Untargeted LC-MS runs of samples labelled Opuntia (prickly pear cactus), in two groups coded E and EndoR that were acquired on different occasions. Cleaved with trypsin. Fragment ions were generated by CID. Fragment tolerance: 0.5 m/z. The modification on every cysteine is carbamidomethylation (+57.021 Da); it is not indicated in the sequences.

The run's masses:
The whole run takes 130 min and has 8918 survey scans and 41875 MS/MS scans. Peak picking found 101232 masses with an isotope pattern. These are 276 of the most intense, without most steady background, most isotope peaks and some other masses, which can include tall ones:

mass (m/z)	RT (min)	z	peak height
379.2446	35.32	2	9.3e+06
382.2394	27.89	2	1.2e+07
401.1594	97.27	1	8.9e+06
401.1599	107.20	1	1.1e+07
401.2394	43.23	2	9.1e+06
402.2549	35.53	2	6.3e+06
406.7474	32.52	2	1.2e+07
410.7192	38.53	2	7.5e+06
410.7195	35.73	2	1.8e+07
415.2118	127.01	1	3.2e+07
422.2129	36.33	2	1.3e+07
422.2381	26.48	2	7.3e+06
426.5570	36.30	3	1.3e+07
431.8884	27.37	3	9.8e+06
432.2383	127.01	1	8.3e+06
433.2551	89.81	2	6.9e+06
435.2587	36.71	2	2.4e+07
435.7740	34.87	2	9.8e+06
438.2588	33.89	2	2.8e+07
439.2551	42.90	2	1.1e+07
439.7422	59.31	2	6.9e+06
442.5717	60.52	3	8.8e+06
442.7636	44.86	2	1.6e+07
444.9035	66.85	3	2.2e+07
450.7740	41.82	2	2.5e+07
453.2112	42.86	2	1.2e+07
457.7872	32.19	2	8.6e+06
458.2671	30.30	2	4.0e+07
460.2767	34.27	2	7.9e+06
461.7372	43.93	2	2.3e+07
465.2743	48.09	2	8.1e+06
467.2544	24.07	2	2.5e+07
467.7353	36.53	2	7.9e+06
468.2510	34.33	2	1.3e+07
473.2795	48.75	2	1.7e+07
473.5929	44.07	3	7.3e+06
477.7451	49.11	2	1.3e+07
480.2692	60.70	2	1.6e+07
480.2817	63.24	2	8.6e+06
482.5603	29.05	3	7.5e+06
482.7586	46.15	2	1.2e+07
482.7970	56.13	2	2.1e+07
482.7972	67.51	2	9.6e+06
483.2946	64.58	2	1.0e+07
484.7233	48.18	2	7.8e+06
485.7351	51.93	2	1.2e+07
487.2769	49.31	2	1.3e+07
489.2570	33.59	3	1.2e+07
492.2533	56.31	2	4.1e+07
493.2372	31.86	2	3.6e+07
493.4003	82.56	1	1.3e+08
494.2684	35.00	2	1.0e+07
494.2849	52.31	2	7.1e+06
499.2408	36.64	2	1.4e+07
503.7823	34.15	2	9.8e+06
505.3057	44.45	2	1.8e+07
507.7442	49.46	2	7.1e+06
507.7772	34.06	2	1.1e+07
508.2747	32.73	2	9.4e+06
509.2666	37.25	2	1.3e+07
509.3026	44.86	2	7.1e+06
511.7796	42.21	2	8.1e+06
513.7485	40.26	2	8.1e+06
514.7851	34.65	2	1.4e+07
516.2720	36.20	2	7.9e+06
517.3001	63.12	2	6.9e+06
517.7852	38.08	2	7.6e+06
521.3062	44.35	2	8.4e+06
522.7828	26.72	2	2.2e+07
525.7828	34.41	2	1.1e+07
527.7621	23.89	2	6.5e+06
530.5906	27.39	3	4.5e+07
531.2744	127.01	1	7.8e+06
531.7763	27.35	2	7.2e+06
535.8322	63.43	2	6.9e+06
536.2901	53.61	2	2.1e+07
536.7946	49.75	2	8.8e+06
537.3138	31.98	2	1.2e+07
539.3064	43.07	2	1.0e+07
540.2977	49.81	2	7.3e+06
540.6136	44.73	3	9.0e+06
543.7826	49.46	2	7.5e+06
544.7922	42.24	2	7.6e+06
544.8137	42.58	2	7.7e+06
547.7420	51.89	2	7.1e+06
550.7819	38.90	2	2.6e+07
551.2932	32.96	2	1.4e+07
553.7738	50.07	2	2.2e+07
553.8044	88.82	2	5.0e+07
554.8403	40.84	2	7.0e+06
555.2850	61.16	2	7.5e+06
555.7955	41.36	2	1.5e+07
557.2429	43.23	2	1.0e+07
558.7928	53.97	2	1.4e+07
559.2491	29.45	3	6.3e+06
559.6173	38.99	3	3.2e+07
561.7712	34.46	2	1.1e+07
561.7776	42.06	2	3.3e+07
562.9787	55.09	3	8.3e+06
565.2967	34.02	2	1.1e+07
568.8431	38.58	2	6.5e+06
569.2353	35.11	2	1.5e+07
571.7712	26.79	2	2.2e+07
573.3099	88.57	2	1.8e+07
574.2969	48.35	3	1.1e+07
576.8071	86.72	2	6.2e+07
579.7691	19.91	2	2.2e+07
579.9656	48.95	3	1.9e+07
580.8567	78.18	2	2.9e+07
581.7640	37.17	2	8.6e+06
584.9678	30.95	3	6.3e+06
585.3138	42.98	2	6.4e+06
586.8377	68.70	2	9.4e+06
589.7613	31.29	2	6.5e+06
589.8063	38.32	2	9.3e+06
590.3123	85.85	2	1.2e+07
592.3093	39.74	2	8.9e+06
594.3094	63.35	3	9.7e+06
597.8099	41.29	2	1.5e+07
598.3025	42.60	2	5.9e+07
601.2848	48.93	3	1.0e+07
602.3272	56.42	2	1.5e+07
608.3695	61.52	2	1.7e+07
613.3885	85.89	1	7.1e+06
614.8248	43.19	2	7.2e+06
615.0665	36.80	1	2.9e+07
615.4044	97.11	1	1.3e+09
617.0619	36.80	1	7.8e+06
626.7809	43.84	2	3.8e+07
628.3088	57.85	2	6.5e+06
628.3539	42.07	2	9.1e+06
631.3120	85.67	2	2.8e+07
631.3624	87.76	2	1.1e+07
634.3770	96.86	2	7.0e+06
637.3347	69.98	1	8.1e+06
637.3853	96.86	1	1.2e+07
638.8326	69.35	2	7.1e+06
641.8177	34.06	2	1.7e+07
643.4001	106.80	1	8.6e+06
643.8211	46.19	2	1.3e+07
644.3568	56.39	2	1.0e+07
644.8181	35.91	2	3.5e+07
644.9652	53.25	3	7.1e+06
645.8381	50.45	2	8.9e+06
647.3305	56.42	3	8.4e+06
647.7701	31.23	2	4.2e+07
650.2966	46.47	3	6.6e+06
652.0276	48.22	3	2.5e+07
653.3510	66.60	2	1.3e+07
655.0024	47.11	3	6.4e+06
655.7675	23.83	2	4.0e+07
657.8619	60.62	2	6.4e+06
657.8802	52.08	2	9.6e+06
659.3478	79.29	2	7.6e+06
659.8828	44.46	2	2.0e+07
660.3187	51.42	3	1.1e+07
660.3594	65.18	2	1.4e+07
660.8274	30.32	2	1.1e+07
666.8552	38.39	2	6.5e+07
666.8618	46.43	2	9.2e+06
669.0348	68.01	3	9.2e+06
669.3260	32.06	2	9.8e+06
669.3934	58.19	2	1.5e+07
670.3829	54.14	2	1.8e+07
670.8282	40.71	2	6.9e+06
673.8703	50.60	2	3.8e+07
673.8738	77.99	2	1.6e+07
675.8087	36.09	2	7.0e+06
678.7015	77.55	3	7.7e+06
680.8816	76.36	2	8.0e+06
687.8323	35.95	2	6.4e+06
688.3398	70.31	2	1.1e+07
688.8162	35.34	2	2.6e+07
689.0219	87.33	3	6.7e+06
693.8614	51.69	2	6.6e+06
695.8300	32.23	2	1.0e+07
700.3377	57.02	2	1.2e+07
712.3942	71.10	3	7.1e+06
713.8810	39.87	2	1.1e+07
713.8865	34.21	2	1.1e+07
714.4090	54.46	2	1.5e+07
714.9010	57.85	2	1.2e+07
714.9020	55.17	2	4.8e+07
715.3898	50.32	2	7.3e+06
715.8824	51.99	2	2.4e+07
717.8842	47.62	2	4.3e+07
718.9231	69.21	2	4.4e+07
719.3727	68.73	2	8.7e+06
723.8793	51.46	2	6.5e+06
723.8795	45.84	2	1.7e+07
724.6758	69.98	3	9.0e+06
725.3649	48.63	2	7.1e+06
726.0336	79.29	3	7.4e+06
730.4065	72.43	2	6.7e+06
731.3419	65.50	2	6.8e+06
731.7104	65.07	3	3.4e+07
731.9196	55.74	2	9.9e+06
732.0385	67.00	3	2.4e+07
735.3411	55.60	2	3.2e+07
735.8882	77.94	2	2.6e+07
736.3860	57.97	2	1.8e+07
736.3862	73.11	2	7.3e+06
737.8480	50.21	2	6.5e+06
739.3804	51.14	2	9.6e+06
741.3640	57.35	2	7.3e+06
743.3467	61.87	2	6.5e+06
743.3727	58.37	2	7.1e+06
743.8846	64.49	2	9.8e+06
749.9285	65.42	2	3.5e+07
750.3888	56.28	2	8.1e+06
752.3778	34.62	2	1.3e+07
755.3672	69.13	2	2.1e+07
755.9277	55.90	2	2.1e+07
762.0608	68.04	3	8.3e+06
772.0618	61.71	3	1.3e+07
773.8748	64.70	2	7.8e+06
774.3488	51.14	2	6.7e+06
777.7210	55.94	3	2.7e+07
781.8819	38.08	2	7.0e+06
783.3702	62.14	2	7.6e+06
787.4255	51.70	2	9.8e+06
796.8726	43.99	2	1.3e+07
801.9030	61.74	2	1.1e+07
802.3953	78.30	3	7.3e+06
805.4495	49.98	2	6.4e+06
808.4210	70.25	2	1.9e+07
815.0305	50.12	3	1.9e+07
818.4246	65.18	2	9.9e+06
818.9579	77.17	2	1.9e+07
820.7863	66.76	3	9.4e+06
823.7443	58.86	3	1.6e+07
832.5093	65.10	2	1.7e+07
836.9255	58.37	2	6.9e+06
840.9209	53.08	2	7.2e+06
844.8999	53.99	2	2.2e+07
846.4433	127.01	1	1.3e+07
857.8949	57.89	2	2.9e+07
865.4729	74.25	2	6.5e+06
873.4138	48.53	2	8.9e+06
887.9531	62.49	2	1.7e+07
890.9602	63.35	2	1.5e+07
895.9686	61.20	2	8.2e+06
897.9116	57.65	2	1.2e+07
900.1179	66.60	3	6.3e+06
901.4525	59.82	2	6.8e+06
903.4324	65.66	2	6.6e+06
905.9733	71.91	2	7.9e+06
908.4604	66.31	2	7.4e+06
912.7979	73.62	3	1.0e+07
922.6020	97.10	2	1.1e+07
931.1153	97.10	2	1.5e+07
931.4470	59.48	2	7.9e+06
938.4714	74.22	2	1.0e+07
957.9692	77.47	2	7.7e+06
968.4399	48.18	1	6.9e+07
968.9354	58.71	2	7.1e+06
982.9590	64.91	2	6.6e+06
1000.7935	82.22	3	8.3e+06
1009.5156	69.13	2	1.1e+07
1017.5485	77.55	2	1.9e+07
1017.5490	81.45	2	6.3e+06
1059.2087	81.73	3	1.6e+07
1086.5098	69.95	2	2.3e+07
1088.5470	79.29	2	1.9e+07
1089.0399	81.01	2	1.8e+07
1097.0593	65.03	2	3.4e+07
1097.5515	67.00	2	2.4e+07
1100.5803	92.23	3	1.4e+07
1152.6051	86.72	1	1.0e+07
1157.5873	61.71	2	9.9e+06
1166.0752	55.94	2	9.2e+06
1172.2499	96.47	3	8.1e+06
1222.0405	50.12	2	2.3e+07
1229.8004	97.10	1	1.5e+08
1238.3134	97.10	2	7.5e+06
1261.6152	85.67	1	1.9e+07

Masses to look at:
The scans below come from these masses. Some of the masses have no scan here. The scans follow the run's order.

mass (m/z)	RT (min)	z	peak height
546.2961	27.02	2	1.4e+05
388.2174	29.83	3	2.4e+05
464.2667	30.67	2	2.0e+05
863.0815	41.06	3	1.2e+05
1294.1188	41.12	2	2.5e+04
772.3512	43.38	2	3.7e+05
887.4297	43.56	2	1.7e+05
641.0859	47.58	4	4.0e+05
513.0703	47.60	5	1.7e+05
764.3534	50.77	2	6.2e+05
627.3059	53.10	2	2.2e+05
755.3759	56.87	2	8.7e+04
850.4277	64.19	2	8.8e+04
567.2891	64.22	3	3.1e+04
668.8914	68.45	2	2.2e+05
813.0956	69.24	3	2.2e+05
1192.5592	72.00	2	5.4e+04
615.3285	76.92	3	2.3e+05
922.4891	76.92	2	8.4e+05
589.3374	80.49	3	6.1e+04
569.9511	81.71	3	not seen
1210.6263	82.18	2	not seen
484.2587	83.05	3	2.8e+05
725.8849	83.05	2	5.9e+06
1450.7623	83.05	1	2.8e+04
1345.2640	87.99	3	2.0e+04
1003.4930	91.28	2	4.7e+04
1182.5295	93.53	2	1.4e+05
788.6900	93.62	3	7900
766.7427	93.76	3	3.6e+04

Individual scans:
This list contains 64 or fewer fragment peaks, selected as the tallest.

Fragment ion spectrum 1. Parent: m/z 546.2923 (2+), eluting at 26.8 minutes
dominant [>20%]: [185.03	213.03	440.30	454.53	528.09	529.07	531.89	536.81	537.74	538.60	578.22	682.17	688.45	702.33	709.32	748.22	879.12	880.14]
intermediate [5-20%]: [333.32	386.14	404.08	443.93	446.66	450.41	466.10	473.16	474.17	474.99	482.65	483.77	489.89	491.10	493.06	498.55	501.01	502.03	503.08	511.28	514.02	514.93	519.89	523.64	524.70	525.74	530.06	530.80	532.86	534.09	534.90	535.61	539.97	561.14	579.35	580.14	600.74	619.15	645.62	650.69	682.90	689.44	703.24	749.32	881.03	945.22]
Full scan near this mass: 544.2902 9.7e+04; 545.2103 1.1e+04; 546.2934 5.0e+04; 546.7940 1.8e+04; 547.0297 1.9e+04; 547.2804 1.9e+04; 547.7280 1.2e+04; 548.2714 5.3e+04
Annotated peaks: 404.08 -> y4; 491.10 -> y5 +S; 619.15 -> y6 +Q; 748.22 -> y7 +E; 879.12 -> y8 +M; 440.30 -> y8^2+; 489.89 -> y9^2+ +V; 213.03 -> b2 +LV; 473.16 -> b4 +ME; 945.22 -> b9; 386.14 -> y4-H2O; 185.03 -> a2; 536.81 -> prec-H2O^2+; 749.32 -> y7 isotope; 880.14 -> y8 isotope
Best match: LVMEQSSAVK, 99%

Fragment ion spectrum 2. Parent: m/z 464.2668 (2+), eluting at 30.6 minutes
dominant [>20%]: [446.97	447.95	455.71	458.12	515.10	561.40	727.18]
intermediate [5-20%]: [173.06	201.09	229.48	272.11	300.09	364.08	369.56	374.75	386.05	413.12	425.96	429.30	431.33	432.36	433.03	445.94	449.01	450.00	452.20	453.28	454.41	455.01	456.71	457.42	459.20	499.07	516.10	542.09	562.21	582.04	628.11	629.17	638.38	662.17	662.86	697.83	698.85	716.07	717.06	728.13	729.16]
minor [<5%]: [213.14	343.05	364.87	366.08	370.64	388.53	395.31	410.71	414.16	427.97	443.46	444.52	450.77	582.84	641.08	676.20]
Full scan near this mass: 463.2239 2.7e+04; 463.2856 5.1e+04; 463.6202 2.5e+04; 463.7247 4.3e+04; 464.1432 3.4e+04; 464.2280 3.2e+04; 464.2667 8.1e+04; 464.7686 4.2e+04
Annotated peaks: 386.05 -> y3 +NPR; 515.10 -> y4 +E; 628.11 -> y5 +L; 727.18 -> y6 +V; 364.08 -> y6^2+; 201.09 -> b2 +SI; 300.09 -> b3 +V; 413.12 -> b4 +L; 542.09 -> b5 +E; 173.06 -> a2; 455.01 -> prec-H2O^2+; 516.10 -> y4 isotope; 728.13 -> y6 isotope
Best match: SIVLENPR, 98%

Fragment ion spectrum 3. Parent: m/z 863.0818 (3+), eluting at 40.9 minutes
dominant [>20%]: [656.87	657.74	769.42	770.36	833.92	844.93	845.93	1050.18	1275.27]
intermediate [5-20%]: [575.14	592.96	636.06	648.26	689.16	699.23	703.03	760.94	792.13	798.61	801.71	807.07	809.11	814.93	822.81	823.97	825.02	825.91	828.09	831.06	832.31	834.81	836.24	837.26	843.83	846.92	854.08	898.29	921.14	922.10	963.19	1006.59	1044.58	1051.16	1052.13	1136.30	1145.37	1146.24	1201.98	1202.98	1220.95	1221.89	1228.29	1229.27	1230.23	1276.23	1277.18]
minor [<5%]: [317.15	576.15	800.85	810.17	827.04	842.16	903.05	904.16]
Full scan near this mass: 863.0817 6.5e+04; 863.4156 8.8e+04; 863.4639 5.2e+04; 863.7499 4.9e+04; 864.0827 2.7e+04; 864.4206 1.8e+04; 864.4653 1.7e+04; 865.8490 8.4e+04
Annotated peaks: 575.14 -> y5; 703.03 -> y6 +Q; 831.06 -> y7 +Q; 656.87 -> y11^2+; 769.42 -> y13^2+ +PQ; 833.92 -> y14^2+ +E; 898.29 -> y15^2+ +E; 963.19 -> y16^2+ +E; 1145.37 -> y19^2+ +SDY; 1201.98 -> y20^2+ +L; 792.13 -> b7; 921.14 -> b8 +E; 1275.27 -> b11 +EPQ; 1220.95 -> b21^2+; 1050.18 -> b9 or b18^2+; 1276.23 -> b11 isotope
Best match: AILSDYEEEPQPQQQQQSQNVK, 99%

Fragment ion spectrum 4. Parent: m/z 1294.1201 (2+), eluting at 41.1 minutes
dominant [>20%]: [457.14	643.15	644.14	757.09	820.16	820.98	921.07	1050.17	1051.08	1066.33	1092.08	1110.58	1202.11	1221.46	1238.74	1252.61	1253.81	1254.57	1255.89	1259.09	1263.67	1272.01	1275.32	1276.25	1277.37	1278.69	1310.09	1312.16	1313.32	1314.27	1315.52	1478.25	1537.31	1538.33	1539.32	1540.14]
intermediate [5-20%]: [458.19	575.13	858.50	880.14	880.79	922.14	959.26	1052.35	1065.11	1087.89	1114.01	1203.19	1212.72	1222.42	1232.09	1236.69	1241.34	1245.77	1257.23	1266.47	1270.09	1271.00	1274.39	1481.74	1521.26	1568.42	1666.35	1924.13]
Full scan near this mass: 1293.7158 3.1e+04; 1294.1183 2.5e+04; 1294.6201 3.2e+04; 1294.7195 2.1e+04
Same neutral mass as scan 3, in a different charge state and at about the same time. Recurring here: scan 3's b8, b11, y5 and y20^2+.
Annotated peaks: 575.13 -> y5; 959.26 -> y8 +QQQ; 1312.16 -> y11 +PQQ; 1537.31 -> y13 +PQ; 1666.35 -> y14 +E; 1202.11 -> y20^2+; 921.07 -> b8; 1050.17 -> b9 +E; 1275.32 -> b11 +PQ; 1257.23 -> b11-H2O; 1051.08 -> b9 isotope; 1313.32 -> y11 isotope
Best match: AILSDYEEEPQPQQQQQSQNVK, 90%

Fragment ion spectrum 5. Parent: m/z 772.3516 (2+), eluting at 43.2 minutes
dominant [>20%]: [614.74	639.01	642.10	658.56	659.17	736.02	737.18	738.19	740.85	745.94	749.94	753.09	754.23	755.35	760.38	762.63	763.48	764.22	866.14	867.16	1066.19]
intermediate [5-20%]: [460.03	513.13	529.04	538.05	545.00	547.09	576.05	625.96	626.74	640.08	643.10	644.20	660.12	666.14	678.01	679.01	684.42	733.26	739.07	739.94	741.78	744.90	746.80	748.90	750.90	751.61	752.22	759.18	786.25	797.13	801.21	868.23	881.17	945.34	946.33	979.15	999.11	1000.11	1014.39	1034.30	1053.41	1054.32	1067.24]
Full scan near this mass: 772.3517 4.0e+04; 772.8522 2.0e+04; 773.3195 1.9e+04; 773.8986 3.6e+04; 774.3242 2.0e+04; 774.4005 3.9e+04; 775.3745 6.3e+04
Annotated peaks: 538.05 -> y4; 639.01 -> y5 +T; 753.09 -> y6 +N; 866.14 -> y7 +L; 979.15 -> y8 +L; 1066.19 -> y9 +S; 678.01 -> b6; 460.03 -> b4-H2O; 547.09 -> b5-H2O; 763.48 -> prec-H2O^2+; 640.08 -> y5 isotope; 867.16 -> y7 isotope; 1067.24 -> y9 isotope
Best match: EGYQSLLNTDM(+15.99)EK, 99%

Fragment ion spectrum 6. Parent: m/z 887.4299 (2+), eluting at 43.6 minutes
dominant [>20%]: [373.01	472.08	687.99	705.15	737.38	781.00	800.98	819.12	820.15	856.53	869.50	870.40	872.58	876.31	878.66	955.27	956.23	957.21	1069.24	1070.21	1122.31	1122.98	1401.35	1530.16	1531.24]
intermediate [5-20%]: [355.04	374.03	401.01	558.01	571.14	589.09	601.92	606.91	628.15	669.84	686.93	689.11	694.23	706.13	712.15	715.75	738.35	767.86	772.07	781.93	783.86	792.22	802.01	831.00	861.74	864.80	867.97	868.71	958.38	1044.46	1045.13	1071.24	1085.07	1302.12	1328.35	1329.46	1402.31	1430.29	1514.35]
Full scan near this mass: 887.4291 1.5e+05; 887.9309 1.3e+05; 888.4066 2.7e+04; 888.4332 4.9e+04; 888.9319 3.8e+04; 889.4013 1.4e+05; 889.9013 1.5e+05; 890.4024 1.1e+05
Annotated peaks: 373.01 -> y3 +EPK; 472.08 -> y4 +V; 571.14 -> y5 +V; 628.15 -> y6 +G; 955.27 -> y9 +PET; 1069.24 -> y10 +N; 1328.35 -> y12 +CV; 705.15 -> b6; 819.12 -> b7 +N; 1045.13 -> b9 +PE; 1401.35 -> b13; 355.04 -> y3-H2O; 712.15 -> y7-NH3; 589.09 -> b5-NH3; 687.99 -> b6-NH3; 878.66 -> prec-H2O^2+; 706.13 -> b6 isotope; 820.15 -> b7 isotope; 956.23 -> y9 isotope; 1070.21 -> y10 isotope; 1329.46 -> y12 isotope; 1402.31 -> b13 isotope
Best match: VNMTCVNPETGVVEPK, 99%

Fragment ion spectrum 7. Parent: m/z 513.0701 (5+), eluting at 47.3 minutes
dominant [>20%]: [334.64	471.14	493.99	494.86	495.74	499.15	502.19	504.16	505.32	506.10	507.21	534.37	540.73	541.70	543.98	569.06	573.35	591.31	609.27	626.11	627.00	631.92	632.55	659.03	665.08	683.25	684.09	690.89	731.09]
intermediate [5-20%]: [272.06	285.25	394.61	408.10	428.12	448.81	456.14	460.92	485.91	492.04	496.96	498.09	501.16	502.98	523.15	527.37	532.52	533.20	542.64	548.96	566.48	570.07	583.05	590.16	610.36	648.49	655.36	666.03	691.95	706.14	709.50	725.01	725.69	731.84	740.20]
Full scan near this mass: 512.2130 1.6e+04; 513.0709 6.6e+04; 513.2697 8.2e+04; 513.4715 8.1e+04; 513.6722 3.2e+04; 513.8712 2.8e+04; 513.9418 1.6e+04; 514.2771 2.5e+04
Annotated peaks: 591.31 -> y11^2+; 456.14 -> b4; 285.25 -> b5^2+ +L; 334.64 -> b6^2+ +V; 609.27 -> b11^2+; 690.89 -> b12^2+ +Y; 272.06 -> b2 or y2
Best match: DRPSLVGEHLIYVSTHQNSGVPR, 99%

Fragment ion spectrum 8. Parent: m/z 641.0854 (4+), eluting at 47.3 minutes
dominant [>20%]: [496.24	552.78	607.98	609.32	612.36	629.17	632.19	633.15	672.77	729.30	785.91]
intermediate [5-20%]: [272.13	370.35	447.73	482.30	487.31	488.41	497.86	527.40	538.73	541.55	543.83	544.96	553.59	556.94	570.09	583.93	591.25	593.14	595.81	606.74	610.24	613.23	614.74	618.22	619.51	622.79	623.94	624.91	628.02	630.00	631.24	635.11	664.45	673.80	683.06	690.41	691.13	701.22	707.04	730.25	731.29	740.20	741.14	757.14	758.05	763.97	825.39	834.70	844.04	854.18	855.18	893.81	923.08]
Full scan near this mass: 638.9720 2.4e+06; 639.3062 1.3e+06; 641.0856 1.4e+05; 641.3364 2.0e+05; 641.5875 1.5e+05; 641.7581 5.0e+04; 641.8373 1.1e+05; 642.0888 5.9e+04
The same neutral mass as scan 7, at another charge and at about the same time. Shared peaks include scan 7's b11^2+, b12^2+ and y11^2+.
Annotated peaks: 629.17 -> y6; 757.14 -> y7 +Q; 447.73 -> y8^2+ +H; 541.55 -> y10^2+ +ST; 591.25 -> y11^2+ +V; 672.77 -> y12^2+ +Y; 729.30 -> y13^2+ +I; 785.91 -> y14^2+ +L; 570.09 -> y15^3+ +H; 496.24 -> b9^2+; 552.78 -> b10^2+ +L; 609.32 -> b11^2+ +I; 691.13 -> b12^2+ +Y; 683.06 -> b18^3+; 272.13 -> y2 or b2; 740.20 -> b13^2+ or y7-NH3; 854.18 -> b8 or y15^2+; 630.00 -> y6 isotope; 758.05 -> y7 isotope
Best match: DRPSLVGEHLIYVSTHQNSGVPR, 99%

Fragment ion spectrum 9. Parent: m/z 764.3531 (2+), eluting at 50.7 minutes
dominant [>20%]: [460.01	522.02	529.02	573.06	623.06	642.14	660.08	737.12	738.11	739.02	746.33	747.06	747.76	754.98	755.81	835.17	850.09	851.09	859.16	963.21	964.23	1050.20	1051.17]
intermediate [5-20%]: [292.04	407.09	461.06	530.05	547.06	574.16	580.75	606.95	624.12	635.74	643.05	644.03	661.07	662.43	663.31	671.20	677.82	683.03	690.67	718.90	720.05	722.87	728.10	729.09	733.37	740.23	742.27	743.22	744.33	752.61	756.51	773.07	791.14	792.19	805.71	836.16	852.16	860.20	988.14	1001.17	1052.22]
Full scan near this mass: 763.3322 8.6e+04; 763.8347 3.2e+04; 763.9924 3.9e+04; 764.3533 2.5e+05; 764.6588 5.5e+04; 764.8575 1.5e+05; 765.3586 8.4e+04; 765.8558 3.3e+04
Against scan 5, this peptide measures about 16.00 Da lighter. Moved by the same mass: scan 5's y4 to 522.02, y5 to 623.06, y6 to 737.12, y7 to 850.09, y8 to 963.21.
Annotated peaks: 407.09 -> y3 +MEK; 522.02 -> y4 +D; 623.06 -> y5 +T; 737.12 -> y6 +N; 850.09 -> y7 +L; 963.21 -> y8 +L; 1050.20 -> y9 +S; 671.20 -> y11^2+ +YQ; 791.14 -> b7; 720.05 -> y6-NH3; 460.01 -> b4-H2O; 547.06 -> b5-H2O; 660.08 -> b6-H2O; 754.98 -> prec-H2O^2+; 624.12 -> y5 isotope; 738.11 -> y6 isotope; 851.09 -> y7 isotope; 1051.17 -> y9 isotope
Best match: EGYQSLLNTDMEK, 99%

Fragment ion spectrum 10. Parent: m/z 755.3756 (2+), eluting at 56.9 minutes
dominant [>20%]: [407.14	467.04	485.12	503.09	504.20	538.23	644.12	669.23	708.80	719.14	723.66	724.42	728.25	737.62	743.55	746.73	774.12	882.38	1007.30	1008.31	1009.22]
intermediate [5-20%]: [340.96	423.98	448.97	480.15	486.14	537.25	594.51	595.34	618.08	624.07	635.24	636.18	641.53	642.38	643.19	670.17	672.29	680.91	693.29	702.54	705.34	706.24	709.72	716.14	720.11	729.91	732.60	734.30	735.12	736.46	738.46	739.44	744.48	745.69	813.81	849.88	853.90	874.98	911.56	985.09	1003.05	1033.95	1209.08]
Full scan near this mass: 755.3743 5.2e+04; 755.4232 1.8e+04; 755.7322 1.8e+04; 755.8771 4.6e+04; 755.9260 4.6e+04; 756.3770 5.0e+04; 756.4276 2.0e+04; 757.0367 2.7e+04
Annotated peaks: 407.14 -> y3 +FIK; 635.24 -> y5 +DL; 734.30 -> y6 +V; 669.23 -> y12^2+; 705.34 -> b7
Best match: TAESSDNAVDLFIK, 90%

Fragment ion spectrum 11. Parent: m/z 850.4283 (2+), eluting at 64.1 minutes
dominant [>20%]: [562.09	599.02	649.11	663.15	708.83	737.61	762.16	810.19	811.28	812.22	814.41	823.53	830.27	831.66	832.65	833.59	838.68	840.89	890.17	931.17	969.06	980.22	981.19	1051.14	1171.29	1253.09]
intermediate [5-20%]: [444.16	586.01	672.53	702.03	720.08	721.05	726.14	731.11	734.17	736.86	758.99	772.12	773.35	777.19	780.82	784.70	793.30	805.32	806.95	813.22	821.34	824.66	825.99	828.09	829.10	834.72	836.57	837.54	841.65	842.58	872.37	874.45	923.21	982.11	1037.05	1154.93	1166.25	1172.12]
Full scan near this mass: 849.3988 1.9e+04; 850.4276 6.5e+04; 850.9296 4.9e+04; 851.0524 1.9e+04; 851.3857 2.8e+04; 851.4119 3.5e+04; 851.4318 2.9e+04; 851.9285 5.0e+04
Annotated peaks: 562.09 -> y4; 663.15 -> y5 +T; 810.19 -> y6 +F; 923.21 -> y7 +I; 980.22 -> y8 +G; 1166.25 -> y10 +DA; 708.83 -> y12^2+ +YS; 649.11 -> b6; 720.08 -> b7 +A; 777.19 -> b8 +G; 890.17 -> b9 +I; 872.37 -> b9-H2O; 811.28 -> y6 isotope
Best match: LGIYSDAGIFTCQVR, 99%

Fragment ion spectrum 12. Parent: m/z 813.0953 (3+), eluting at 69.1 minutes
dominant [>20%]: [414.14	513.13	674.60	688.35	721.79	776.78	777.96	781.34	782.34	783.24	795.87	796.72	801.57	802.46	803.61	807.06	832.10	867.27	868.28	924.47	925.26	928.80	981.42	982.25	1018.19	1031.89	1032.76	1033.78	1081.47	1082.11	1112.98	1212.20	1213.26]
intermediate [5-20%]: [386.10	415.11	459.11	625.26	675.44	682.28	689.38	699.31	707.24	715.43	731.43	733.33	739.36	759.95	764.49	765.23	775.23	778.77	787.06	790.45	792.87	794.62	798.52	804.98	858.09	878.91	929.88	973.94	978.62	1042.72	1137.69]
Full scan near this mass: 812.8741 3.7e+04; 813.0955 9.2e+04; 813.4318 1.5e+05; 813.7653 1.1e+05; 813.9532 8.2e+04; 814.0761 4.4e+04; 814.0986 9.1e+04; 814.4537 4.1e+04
Annotated peaks: 386.10 -> y4; 764.49 -> y7 +IQH; 625.26 -> y11^2+; 731.43 -> y13^2+ +IV; 782.34 -> y14^2+ +T; 867.27 -> y16^2+ +AV; 924.47 -> y17^2+ +D; 981.42 -> y18^2+ +N; 1031.89 -> y19^2+ +T; 1081.47 -> y20^2+ +V; 721.79 -> y20^3+; 688.35 -> y19^3+ or b6-NH3; 807.06 -> prec-H2O^3+
Best match: QFVTNDAVTIVNELEIQHPAAK, 99%

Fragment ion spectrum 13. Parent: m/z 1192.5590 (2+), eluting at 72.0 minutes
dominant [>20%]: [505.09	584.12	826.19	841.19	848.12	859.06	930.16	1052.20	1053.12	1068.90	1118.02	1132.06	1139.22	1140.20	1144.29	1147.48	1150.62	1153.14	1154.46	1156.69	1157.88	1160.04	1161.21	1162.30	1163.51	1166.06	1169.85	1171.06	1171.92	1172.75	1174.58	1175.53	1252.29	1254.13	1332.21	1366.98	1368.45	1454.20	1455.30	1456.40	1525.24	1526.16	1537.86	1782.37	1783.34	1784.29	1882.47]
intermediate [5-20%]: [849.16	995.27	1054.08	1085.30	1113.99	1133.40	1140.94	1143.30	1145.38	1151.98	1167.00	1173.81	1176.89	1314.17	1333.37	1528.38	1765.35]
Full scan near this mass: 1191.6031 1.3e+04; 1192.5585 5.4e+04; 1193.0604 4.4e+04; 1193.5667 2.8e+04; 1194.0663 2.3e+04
Annotated peaks: 505.09 -> y4; 848.12 -> y7 +DLD; 995.27 -> y8 +F; 1052.20 -> y9 +G; 1139.22 -> y10 +S; 1252.29 -> y11 +L; 1454.20 -> y13 +SD; 1525.24 -> y14 +A; 1782.37 -> y17 +SGL; 859.06 -> b9; 930.16 -> b10 +A; 1132.06 -> b12 +SD; 1332.21 -> b14 +LS; 584.12 -> b6-H2O; 841.19 -> b9-H2O; 849.16 -> y7 isotope; 1140.20 -> y10 isotope; 1333.37 -> b14 isotope; 1455.30 -> y13 isotope; 1783.34 -> y17 isotope
Best match: ESQSAVSGLASDLSGFDLDEQTK, 90%

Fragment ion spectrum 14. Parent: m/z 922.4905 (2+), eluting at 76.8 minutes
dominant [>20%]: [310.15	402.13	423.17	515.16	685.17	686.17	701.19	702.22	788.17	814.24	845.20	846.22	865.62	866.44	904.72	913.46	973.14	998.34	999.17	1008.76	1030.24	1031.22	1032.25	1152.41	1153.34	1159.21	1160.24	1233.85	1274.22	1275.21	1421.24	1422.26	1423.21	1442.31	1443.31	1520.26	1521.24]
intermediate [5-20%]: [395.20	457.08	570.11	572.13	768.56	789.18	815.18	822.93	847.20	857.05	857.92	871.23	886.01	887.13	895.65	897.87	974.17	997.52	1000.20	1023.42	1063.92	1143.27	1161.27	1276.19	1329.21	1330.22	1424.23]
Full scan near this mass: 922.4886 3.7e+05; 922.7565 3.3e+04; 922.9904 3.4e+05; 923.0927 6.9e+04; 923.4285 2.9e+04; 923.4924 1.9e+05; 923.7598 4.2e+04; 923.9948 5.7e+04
Annotated peaks: 402.13 -> y3 +LNR; 515.16 -> y4 +I; 701.19 -> y5 +W; 788.17 -> y6 +S; 845.20 -> y7 +G; 973.14 -> y8 +Q; 1030.24 -> y9 +G; 1159.21 -> y10 +E; 1274.22 -> y11 +D; 1421.24 -> y12 +F; 865.62 -> y15^2+ +PLV; 423.17 -> b4; 570.11 -> b5 +F; 685.17 -> b6 +D; 814.24 -> b7 +E; 871.23 -> b8 +G; 999.17 -> b9 +Q; 1143.27 -> b11 +GS; 1329.21 -> b12 +W; 1442.31 -> b13 +I; 395.20 -> a4; 913.46 -> prec-H2O^2+; 686.17 -> b6 isotope; 702.22 -> y5 isotope; 815.18 -> b7 isotope; 846.22 -> y7 isotope; 974.17 -> y8 isotope; 1000.20 -> b9 isotope; 1031.22 -> y9 isotope; 1160.24 -> y10 isotope; 1275.21 -> y11 isotope; 1330.22 -> b12 isotope; 1422.26 -> y12 isotope; 1443.31 -> b13 isotope
Best match: IPLVFDEGQGSWILNR, 99%

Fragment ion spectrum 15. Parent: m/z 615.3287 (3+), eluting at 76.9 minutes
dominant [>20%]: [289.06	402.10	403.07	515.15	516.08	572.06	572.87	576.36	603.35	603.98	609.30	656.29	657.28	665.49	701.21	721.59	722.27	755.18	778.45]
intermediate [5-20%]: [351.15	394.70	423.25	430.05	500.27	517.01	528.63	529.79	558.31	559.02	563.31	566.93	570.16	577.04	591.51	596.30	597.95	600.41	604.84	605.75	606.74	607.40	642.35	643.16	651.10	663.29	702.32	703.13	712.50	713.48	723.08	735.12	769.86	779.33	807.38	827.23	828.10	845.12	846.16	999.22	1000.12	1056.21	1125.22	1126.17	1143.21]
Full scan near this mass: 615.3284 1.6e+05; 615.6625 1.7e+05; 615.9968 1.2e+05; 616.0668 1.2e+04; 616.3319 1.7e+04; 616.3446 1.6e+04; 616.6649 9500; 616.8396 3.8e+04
Same neutral mass as scan 14, at another charge and at about the same time. Recurring here: scan 14's b5, b9, y3, y4, y5 and y7.
Annotated peaks: 289.06 -> y2 +NR; 402.10 -> y3 +L; 515.15 -> y4 +I; 701.21 -> y5 +W; 351.15 -> y5^2+; 394.70 -> y6^2+ +S; 845.12 -> y7 +G; 570.16 -> b5; 999.22 -> b9; 500.27 -> b9^2+; 1056.21 -> b10 +G; 528.63 -> b10^2+; 572.06 -> b11^2+ +S; 665.49 -> b12^2+ +W; 722.27 -> b13^2+ +I; 778.45 -> b14^2+ +L; 563.31 -> b11-H2O^2+; 656.29 -> b12-H2O^2+; 423.25 -> b4 or y7^2+; 609.30 -> prec-H2O^3+; 403.07 -> y3 isotope; 516.08 -> y4 isotope
Best match: IPLVFDEGQGSWILNR, 99%

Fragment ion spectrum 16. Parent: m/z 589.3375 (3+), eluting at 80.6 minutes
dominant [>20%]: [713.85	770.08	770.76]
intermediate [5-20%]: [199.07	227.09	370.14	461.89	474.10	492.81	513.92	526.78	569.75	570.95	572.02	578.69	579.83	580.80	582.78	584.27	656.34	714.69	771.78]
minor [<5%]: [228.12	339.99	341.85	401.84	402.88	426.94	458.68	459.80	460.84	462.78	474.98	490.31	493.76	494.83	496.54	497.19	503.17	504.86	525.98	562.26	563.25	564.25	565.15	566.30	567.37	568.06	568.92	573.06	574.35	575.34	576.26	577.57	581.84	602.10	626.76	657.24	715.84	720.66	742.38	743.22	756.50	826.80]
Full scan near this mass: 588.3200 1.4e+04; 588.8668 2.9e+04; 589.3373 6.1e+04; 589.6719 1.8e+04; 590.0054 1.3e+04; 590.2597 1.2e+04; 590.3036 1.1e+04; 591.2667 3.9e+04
Annotated peaks: 503.17 -> y4; 713.85 -> y12^2+; 770.76 -> y13^2+ +L; 227.09 -> b2 +LI; 199.07 -> a2
Best match: LILDFLQAIHVAEQR, 99%

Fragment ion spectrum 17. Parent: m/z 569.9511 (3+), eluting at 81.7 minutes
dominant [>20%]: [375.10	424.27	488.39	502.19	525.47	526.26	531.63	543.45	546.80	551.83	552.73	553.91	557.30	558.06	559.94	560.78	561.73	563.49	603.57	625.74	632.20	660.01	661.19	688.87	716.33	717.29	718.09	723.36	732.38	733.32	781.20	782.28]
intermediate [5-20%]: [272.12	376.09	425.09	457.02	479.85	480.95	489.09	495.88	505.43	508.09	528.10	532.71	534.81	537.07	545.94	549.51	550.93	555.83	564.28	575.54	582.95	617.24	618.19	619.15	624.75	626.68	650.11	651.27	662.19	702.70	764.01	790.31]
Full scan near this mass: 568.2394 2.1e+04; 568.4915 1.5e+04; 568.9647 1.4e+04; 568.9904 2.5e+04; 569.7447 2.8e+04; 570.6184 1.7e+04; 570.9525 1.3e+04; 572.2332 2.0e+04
Annotated peaks: none made
Best match: not identified

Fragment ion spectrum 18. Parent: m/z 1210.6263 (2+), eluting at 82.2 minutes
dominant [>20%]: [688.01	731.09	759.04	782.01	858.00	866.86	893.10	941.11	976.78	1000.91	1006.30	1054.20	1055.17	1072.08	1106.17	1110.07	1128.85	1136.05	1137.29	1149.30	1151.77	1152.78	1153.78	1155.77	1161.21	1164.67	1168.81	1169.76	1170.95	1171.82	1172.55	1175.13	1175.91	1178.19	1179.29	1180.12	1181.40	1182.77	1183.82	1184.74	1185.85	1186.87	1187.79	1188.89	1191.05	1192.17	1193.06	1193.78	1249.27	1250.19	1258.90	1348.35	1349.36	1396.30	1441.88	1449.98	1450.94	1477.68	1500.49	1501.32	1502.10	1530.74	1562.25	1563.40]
Annotated peaks: 893.10 -> y8; 1006.30 -> y9 +L; 1249.27 -> y11 +NE; 1348.35 -> y12 +V; 866.86 -> y16^2+; 688.01 -> b6; 759.04 -> b7 +A; 858.00 -> b8 +V; 1072.08 -> b10 +TI; 941.11 -> b9-H2O; 1054.20 -> b10-H2O; 1055.17 -> b10-H2O isotope; 1250.19 -> y11 isotope; 1349.36 -> y12 isotope
Best match: (-17.03)-QFVTNDAVTIVNELEIQHPAAK, 90%

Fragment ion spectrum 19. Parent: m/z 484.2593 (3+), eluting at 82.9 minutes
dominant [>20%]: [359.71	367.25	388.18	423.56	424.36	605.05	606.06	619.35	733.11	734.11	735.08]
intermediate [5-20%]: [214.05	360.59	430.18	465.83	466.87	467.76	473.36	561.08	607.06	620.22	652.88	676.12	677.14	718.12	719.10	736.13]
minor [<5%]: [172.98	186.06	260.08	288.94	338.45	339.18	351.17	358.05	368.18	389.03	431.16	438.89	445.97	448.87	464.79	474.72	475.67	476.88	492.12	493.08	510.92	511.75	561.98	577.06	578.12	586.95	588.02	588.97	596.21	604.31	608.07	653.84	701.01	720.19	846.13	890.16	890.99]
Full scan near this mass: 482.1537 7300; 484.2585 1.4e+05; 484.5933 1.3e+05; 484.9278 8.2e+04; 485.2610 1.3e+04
Annotated peaks: 260.08 -> y2 +LK; 430.18 -> y4 +GL; 561.08 -> y5 +M; 676.12 -> y6 +D; 338.45 -> y6^2+; 733.11 -> y7 +G; 367.25 -> y7^2+; 846.13 -> y8 +I; 423.56 -> y8^2+; 619.35 -> y11^2+ +YDI; 214.05 -> b2 +NV; 492.12 -> b4 +YD; 605.05 -> b5 +I; 718.12 -> b6 +I; 359.71 -> b6^2+; 388.18 -> b7^2+ +G; 890.16 -> b8 +D; 596.21 -> b11^2+ +MGL; 652.88 -> b12^2+ +L; 431.16 -> y4 isotope; 606.06 -> b5 isotope; 677.14 -> y6 isotope; 734.11 -> y7 isotope
Best match: NVYDIIGDMGLLK, 99%

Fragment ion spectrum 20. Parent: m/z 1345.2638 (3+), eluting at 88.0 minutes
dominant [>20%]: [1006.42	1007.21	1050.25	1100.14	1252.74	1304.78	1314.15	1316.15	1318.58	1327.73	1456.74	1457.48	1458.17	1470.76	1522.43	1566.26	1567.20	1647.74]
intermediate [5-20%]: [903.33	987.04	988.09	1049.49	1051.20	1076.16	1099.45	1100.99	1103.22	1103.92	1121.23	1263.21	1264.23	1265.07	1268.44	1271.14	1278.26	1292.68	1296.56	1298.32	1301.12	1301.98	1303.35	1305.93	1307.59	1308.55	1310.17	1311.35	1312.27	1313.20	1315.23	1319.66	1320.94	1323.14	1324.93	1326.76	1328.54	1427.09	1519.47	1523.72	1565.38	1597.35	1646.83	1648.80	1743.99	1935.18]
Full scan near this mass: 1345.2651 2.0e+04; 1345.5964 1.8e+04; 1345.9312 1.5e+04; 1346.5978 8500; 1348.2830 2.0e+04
Annotated peaks: 1006.42 -> y17^2+; 1050.25 -> y18^2+ +S; 1099.45 -> y19^2+ +V; 1456.74 -> y25^2+; 1522.43 -> y26^2+ +M; 903.33 -> b8; 1523.72 -> b27^2+; 1743.99 -> b30^2+ +YNY; 1458.17 -> b26-H2O^2+
Best match: VLADEVLYSMPM(+15.99)YGSYVSGPCDGVYYLYNYDEAGR at M+1, 85%

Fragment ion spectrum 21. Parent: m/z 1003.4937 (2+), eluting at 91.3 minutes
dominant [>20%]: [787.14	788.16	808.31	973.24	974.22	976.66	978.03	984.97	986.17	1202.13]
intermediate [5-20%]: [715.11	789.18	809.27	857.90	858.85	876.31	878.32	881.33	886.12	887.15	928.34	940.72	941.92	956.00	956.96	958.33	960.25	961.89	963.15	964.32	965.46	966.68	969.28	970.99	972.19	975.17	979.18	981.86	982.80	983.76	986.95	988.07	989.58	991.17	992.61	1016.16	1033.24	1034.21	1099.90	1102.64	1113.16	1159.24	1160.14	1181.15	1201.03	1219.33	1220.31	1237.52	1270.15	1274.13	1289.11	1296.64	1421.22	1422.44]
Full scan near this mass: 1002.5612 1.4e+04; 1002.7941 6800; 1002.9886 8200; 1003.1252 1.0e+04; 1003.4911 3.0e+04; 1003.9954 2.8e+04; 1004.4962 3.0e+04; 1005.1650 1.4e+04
Annotated peaks: 787.14 -> y7; 886.12 -> y8 +V; 973.24 -> y9 +S; 1159.24 -> y10 +W; 1033.24 -> b8; 1219.33 -> b10 +SV; 715.11 -> b6-NH3; 1016.16 -> b8-NH3; 788.16 -> y7 isotope; 887.15 -> y8 isotope; 974.22 -> y9 isotope; 1220.31 -> b10 isotope
Best match: ENLDIFDWSVPDDLLSK, 65%

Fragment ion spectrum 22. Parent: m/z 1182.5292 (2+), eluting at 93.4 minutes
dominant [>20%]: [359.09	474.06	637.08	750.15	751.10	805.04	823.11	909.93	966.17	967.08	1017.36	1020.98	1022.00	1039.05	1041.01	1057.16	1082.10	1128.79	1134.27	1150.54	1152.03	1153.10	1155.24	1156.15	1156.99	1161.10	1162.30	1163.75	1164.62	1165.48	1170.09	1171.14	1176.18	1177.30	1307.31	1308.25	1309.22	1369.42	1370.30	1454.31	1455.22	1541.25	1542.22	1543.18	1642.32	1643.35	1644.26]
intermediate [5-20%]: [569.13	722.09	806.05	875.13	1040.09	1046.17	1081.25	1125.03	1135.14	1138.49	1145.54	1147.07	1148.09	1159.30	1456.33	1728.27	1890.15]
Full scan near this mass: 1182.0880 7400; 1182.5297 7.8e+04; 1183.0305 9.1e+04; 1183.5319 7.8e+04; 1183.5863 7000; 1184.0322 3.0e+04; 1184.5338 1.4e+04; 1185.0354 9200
Annotated peaks: 359.09 -> y3 +PSR; 474.06 -> y4 +D; 637.08 -> y5 +Y; 750.15 -> y6 +L; 966.17 -> y8 +SE; 1176.18 -> y10 +PL; 1307.31 -> y11 +M; 1454.31 -> y12 +F; 1541.25 -> y13 +S; 1642.32 -> y14 +T; 1017.36 -> y17^2+ +WGF; 722.09 -> b6; 823.11 -> b7 +T; 909.93 -> b8 +S; 1057.16 -> b9 +F; 1159.30 -> y10-NH3; 805.04 -> b7-H2O; 1039.05 -> b9-H2O; 1170.09 -> b10-H2O; 751.10 -> y6 isotope; 806.05 -> b7-H2O isotope; 967.08 -> y8 isotope; 1040.09 -> b9-H2O isotope; 1171.14 -> b10-H2O isotope; 1177.30 -> y10 isotope; 1308.25 -> y11 isotope; 1455.22 -> y12 isotope
Best match: ESDWGFTSFMPLSELYDPSR, 99%

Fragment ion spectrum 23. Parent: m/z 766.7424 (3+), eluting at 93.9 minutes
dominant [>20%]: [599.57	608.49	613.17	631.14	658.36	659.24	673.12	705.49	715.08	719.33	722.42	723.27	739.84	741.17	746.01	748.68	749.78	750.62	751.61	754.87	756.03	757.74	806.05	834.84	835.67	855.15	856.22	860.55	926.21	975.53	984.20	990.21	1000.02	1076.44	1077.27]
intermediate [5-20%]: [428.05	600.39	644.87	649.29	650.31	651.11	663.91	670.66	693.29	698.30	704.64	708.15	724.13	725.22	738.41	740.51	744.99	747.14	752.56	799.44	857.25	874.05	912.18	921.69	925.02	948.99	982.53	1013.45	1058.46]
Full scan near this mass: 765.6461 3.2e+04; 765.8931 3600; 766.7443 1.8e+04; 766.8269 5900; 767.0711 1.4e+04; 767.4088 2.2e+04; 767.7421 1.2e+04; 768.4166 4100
Annotated peaks: 757.74 -> y13^2+; 658.36 -> b12^2+; 722.42 -> b13^2+ +Q
Best match: PHIDFSSIFTAVQPIIEEVR, 30%

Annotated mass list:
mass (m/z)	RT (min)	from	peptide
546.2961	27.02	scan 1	LVMEQSSAVK
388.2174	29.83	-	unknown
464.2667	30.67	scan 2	SIVLENPR
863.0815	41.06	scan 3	AILSDYEEEPQPQQQQQSQNVK
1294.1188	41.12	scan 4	AILSDYEEEPQPQQQQQSQNVK
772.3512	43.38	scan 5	EGYQSLLNTDM(+15.99)EK
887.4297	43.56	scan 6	VNMTCVNPETGVVEPK
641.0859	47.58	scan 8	DRPSLVGEHLIYVSTHQNSGVPR
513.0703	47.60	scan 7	DRPSLVGEHLIYVSTHQNSGVPR
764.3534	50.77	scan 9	EGYQSLLNTDMEK
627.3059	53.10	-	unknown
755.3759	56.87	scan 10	TAESSDNAVDLFIK
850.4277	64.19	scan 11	LGIYSDAGIFTCQVR
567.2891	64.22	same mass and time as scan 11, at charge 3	LGIYSDAGIFTCQVR
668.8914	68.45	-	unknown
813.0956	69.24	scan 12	QFVTNDAVTIVNELEIQHPAAK
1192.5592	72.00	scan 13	ESQSAVSGLASDLSGFDLDEQTK
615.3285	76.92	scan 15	IPLVFDEGQGSWILNR
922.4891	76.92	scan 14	IPLVFDEGQGSWILNR
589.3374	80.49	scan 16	LILDFLQAIHVAEQR
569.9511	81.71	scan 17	unknown
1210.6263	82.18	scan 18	(-17.03)-QFVTNDAVTIVNELEIQHPAAK
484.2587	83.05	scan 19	NVYDIIGDMGLLK
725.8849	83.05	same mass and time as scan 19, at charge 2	NVYDIIGDMGLLK
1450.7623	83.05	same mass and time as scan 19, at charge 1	NVYDIIGDMGLLK
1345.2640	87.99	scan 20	VLADEVLYSMPM(+15.99)YGSYVSGPCDGVYYLYNYDEAGR at M+1
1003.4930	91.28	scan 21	ENLDIFDWSVPDDLLSK (uncertain)
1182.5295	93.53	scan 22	ESDWGFTSFMPLSELYDPSR
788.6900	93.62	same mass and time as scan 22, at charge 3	ESDWGFTSFMPLSELYDPSR
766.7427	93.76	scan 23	PHIDFSSIFTAVQPIIEEVR (only a guess)